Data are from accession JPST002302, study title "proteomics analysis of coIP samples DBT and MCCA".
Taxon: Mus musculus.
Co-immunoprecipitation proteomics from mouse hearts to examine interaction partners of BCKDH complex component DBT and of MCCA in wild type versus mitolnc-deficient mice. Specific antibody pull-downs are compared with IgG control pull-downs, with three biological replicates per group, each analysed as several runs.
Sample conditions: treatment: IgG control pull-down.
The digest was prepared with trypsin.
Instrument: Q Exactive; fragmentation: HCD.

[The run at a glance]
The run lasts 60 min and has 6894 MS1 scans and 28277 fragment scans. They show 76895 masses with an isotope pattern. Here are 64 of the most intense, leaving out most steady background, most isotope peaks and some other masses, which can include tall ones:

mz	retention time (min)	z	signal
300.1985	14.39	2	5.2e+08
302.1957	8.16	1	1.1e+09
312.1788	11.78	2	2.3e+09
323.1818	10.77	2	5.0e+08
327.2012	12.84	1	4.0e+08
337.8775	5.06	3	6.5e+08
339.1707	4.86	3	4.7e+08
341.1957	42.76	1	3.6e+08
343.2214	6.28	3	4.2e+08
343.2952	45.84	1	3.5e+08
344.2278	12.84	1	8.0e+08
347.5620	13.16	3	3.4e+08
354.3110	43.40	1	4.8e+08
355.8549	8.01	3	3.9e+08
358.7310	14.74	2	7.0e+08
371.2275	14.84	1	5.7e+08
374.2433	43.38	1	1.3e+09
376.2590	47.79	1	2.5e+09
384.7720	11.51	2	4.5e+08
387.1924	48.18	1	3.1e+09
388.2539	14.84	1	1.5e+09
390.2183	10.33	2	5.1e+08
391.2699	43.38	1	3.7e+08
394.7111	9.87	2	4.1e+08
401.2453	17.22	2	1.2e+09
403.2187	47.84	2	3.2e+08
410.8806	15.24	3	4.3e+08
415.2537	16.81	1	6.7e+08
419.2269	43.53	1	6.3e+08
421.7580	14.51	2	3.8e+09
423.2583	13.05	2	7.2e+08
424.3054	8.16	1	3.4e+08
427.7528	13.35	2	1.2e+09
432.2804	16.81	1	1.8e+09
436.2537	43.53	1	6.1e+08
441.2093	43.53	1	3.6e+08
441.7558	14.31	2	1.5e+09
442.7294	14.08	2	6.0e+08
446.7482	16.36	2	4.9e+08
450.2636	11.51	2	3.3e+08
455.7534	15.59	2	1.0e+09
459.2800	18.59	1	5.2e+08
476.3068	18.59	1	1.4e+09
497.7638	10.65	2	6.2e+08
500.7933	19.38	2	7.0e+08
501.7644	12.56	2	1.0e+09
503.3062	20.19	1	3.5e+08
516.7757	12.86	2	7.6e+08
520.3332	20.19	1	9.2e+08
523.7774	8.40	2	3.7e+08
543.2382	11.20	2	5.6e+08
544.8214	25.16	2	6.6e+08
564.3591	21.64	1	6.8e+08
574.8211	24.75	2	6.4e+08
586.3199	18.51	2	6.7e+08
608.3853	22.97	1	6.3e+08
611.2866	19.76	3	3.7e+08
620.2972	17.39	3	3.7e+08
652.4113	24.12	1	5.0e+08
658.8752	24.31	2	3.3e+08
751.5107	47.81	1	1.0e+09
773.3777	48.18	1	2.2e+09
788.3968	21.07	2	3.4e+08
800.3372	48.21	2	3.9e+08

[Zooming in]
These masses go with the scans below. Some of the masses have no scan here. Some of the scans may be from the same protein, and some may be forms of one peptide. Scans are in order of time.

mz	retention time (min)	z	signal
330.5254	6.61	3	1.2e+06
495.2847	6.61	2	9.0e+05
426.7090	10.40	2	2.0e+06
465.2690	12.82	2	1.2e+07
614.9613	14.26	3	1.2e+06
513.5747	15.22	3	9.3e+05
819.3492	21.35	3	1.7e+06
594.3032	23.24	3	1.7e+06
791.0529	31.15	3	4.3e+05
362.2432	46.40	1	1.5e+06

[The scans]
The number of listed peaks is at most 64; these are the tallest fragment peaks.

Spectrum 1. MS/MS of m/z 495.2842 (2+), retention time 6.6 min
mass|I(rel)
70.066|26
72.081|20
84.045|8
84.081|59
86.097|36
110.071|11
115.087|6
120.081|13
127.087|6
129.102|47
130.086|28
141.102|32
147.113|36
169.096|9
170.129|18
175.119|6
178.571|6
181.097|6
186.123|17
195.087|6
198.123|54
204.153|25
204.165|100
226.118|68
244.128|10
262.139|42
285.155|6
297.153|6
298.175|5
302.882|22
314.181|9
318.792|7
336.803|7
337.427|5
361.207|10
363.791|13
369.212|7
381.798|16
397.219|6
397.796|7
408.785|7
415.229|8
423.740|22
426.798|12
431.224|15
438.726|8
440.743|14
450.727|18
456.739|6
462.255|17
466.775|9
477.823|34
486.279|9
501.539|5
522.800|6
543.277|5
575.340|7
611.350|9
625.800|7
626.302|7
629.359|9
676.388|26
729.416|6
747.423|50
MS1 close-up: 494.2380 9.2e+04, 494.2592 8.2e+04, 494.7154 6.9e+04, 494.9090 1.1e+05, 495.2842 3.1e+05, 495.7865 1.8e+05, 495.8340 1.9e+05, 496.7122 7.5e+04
Assignment: NKATLTVDK (high)
From: a variant or close relative of Igh protein (Igh, Q58E61)
What each peak is: 72.081 imm(V), 84.081 imm(K-NH3), 86.097 imm(L/I), 129.102 y1-H2O, 130.086 y1-NH3, 147.113 y1, 226.118 b2-NH3, 244.128 y2-H2O, 262.139 y2, 297.153 b3-NH3, 314.181 b3, 361.207 y3, 397.219 b4-H2O, 415.229 b4, 462.255 y4, 486.279 parent-H2O++, 575.340 y5, 611.350 b6-H2O, 629.359 b6, 676.388 y6, 729.416 y7-H2O, 747.423 y7

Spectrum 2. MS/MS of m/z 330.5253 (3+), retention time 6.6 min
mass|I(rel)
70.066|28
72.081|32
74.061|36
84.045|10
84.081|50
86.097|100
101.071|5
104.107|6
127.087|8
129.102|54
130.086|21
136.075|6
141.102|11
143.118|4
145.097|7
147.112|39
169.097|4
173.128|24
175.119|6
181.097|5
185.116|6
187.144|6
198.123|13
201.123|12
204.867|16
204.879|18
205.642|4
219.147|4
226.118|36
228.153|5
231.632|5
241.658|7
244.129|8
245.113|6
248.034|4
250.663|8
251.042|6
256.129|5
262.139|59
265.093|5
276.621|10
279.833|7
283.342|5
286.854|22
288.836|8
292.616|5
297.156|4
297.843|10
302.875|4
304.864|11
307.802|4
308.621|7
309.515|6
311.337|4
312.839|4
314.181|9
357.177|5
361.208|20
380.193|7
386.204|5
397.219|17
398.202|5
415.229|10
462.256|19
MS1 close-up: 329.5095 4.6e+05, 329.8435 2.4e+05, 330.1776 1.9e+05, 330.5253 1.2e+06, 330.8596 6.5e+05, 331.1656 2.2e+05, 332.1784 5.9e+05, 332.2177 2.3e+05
The same neutral mass as scan 1, at another charge and at about the same time. Shared peaks include scan 1's b3, b4, y1, y2, y3 and y4.
Assignment: NKATLTVDK (high)
From: a variant or close relative of Igh protein (Igh, Q58E61)
What each peak is: 72.081 imm(V), 74.061 y1++, 84.081 imm(K-NH3), 86.097 imm(L/I), 129.102 y1-H2O, 130.086 y1-NH3, 147.112 y1, 173.128 internal TV-CO, 201.123 internal TV, 226.118 b2-NH3, 231.632 y4++, 244.129 y2-H2O, 245.113 y2-NH3, 262.139 y2, 297.156 b3-NH3, 314.181 b3, 361.208 y3, 397.219 b4-H2O, 398.202 b4-NH3, 415.229 b4, 462.256 y4

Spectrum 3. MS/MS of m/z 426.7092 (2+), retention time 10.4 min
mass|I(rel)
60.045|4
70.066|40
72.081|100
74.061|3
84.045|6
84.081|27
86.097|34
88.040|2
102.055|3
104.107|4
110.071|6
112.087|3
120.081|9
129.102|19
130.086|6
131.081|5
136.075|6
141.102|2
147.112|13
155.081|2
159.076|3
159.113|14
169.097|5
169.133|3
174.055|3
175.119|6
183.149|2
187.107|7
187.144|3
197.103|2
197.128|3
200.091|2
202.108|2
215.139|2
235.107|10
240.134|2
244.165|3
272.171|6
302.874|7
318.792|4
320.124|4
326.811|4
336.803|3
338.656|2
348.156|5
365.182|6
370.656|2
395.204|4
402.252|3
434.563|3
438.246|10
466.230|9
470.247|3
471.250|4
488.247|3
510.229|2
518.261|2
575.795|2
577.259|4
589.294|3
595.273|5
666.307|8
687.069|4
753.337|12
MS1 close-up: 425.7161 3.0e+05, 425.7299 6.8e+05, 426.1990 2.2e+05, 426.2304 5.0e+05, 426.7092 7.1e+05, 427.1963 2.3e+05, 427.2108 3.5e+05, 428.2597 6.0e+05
Assignment: VSAETW[+31.9898]K (fairly high)
From: Igh protein (Igh, Q58E61)
What each peak is: 60.045 imm(S), 72.081 imm(V), 74.061 imm(T), 84.045 imm(E-H2O), 84.081 imm(K-NH3), 102.055 imm(E), 129.102 y1-H2O, 130.086 y1-NH3, 147.112 y1, 159.113 a2, 169.097 b2-H2O, 187.107 b2, 240.134 b3-H2O, 348.156 y2-NH3, 365.182 y2, 466.230 y3, 577.259 y4-H2O, 595.273 y4, 666.307 y5, 753.337 y6

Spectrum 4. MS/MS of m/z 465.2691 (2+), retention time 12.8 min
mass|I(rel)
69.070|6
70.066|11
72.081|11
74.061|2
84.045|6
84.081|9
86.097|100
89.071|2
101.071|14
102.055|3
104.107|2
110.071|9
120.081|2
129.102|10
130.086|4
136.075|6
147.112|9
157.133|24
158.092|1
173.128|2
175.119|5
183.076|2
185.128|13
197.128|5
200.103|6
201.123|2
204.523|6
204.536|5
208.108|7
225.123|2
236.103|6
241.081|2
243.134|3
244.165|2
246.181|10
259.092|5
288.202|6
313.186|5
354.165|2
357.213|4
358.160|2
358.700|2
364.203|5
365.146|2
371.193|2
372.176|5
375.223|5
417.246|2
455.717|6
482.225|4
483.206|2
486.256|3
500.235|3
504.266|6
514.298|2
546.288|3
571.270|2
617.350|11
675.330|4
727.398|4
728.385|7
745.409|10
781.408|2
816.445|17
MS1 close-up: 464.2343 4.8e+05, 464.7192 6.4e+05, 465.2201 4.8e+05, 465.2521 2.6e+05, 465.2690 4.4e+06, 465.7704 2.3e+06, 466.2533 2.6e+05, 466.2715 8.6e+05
Assignment: IAQLEEVK (high)
From: ATP synthase peripheral stalk subunit b, mitochondrial (Atp5pb, Q9CQQ7)
What each peak is: 72.081 imm(V), 84.045 imm(E-H2O), 84.081 imm(K-NH3), 86.097 imm(L/I), 101.071 imm(Q), 102.055 imm(E), 129.102 y1-H2O, 130.086 y1-NH3, 147.112 y1, 157.133 a2, 185.128 b2, 200.103 internal AQ, 225.123 internal LE-H2O, 241.081 internal EE-H2O, 243.134 internal LE, 246.181 y2, 259.092 internal EE, 313.186 b3, 354.165 internal LEE-H2O, 357.213 y3-H2O, 358.160 internal EEV, 364.203 y6-H2O++, 371.193 internal QLE, 372.176 internal LEE, 375.223 y3, 486.256 y4-H2O, 500.235 internal QLEE, 504.266 y4, 617.350 y5, 727.398 y6-H2O, 728.385 y6-NH3, 745.409 y6, 816.445 y7

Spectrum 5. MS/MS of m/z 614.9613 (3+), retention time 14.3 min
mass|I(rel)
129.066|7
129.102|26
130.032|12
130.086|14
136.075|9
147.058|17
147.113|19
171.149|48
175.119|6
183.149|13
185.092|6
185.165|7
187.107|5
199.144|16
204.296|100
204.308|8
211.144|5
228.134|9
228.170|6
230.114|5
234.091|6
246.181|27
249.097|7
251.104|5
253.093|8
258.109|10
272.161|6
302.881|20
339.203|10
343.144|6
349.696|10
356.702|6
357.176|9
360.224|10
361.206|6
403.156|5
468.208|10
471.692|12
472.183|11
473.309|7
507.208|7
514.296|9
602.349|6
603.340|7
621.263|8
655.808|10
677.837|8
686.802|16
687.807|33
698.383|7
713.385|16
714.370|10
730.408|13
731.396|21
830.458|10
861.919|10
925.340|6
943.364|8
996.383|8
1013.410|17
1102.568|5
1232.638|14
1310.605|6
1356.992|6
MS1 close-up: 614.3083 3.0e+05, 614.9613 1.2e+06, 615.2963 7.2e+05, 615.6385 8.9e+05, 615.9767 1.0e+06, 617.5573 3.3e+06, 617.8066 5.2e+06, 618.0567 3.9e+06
Assignment: C[+71.0371]SVQHDSNAVQELDVK (medium)
From: Igh protein (Igh, Q58E61), if the peptide is right
What each peak is: 129.102 y1-H2O, 130.086 y1-NH3, 147.058 a1, 147.113 y1, 228.170 y2-H2O, 234.091 a2, 246.181 y2, 343.144 b3-H2O, 357.176 internal VQE, 361.206 y3, 471.692 b8++, 472.183 b4-NH3, 507.208 b9++, 603.340 y5, 677.837 y12++, 713.385 y6-H2O, 714.370 y6-NH3, 731.396 y6, 830.458 y7, 925.340 b8-NH3, 996.383 b9-NH3, 1013.410 b9, 1102.568 y10

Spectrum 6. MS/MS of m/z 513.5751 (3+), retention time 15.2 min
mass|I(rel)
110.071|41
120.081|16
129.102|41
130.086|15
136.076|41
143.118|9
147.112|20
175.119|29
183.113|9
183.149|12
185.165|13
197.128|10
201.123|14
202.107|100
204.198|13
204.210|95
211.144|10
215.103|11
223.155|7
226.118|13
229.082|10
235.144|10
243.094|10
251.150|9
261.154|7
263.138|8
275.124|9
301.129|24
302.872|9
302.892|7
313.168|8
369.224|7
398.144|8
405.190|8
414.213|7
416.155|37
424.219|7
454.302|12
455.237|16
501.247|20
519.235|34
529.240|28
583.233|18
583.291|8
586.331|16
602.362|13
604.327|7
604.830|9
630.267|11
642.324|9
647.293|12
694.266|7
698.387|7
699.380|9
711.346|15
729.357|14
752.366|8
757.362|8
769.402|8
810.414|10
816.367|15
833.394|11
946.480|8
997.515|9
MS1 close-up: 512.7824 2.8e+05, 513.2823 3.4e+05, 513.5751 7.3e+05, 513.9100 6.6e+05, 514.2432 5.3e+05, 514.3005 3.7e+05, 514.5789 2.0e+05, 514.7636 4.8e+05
Assignment: LDYHISVQNM[+31.9898]MR (very low) / LDYHISVQNMM[+31.9898]R (very low)
Too few site-determining ions to place the modification firmly.
From: ATP synthase peripheral stalk subunit b, mitochondrial (Atp5pb, Q9CQQ7), if the peptide is right
What each peak is (best match): 110.071 imm(H), 136.076 imm(Y), 175.119 y1, 201.123 a2, 414.213 internal YHI, 416.155 internal DYH, 501.247 a4, 529.240 b4, 583.233 y4, 642.324 b5, 647.293 y10-NH3++, 694.266 y5-NH3, 711.346 b6-H2O, 729.357 b6, 810.414 b7-H2O

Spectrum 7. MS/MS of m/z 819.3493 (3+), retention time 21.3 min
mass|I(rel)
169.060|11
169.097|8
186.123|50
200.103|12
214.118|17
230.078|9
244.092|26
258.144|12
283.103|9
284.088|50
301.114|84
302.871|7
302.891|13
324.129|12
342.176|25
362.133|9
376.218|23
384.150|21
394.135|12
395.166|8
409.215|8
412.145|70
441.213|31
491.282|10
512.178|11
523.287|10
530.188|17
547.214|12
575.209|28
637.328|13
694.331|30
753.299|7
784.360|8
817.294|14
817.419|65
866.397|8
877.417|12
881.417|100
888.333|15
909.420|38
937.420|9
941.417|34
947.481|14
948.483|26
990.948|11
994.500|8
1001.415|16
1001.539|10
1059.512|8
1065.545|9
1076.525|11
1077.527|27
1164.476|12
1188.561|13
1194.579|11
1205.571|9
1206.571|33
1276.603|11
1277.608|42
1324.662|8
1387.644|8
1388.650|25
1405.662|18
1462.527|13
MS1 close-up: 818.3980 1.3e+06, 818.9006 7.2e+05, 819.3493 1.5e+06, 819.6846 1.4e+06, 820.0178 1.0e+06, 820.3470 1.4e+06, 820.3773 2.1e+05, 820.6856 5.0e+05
Assignment: [-17.0265]-QGDQYSC[+57.0215]M[+15.9949]VGHEALPM[+15.9949]NFTQK (high)
From: Igh protein (Igh, Q58E61)
What each peak is: 169.060 b2, 258.144 y2-NH3, 284.088 b3, 301.114 internal GDQ, 324.129 internal GHE, 376.218 y3, 384.150 a4, 394.135 b4-H2O, 395.166 internal GHEA, 409.215 y7-CH4SO++, 412.145 b4, 441.213 y7++, 523.287 y4, 547.214 a5, 575.209 b5, 637.328 y5, 784.360 y6, 817.419 y7-CH4SO, 881.417 y7, 909.420 y16-CH4SO++, 941.417 y16++, 994.500 y8, 1001.539 y9-CH4SO, 1065.545 y9, 1194.579 y10, 1324.662 y12-CH4SO, 1388.650 y12, 1462.527 b13

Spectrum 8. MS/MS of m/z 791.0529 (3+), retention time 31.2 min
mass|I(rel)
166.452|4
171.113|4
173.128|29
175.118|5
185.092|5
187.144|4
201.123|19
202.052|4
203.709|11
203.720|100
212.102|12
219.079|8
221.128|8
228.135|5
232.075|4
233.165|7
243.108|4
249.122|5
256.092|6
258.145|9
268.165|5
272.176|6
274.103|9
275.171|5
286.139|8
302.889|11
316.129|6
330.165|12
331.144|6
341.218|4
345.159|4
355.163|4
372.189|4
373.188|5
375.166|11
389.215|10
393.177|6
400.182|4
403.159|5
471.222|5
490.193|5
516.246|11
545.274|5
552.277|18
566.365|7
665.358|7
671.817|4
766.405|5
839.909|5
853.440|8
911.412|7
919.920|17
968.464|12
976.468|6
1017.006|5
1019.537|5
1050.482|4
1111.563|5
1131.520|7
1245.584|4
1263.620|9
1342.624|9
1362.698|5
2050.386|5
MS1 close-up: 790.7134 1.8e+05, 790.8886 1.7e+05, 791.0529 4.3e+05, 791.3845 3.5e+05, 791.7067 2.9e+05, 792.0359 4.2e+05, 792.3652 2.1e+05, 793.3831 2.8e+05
Assignment: SLEWIGNINPNYDSTIYNQK selected as M+2 (fairly high)
From: Igh protein (Igh, Q58E61)
What each peak is: 173.128 a2, 201.123 b2, 258.145 y2-NH3, 275.171 y2, 330.165 b3, 372.189 y3-NH3, 375.166 internal PNY, 389.215 y3, 490.193 internal PNYD, 516.246 b4, 552.277 y4, 665.358 y5, 671.817 y11++, 766.405 y6, 853.440 y7, 968.464 y8, 1131.520 y9, 1245.584 y10, 1342.624 y11

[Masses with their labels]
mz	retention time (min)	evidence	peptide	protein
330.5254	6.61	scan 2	NKATLTVDK	a variant or close relative of Igh
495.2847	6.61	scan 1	NKATLTVDK	a variant or close relative of Igh
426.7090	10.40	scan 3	VSAETW[+31.9898]K	Igh
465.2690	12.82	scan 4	IAQLEEVK	Atp5pb
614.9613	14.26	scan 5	C[+71.0371]SVQHDSNAVQELDVK (uncertain)	Igh, if the peptide is right
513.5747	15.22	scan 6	LDYHISVQNM[+31.9898]MR (only a guess)	Atp5pb, if the peptide is right
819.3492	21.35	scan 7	[-17.0265]-QGDQYSC[+57.0215]M[+15.9949]VGHEALPM[+15.9949]NFTQK	Igh
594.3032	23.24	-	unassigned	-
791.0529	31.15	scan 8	SLEWIGNINPNYDSTIYNQK selected as M+2	Igh
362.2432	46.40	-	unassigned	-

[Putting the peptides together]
- Scans 1, 2, 3, 7 and 8: 4 peptides of Igh protein (Igh, Q58E61) or of its close relatives. Scan 5 may belong here too.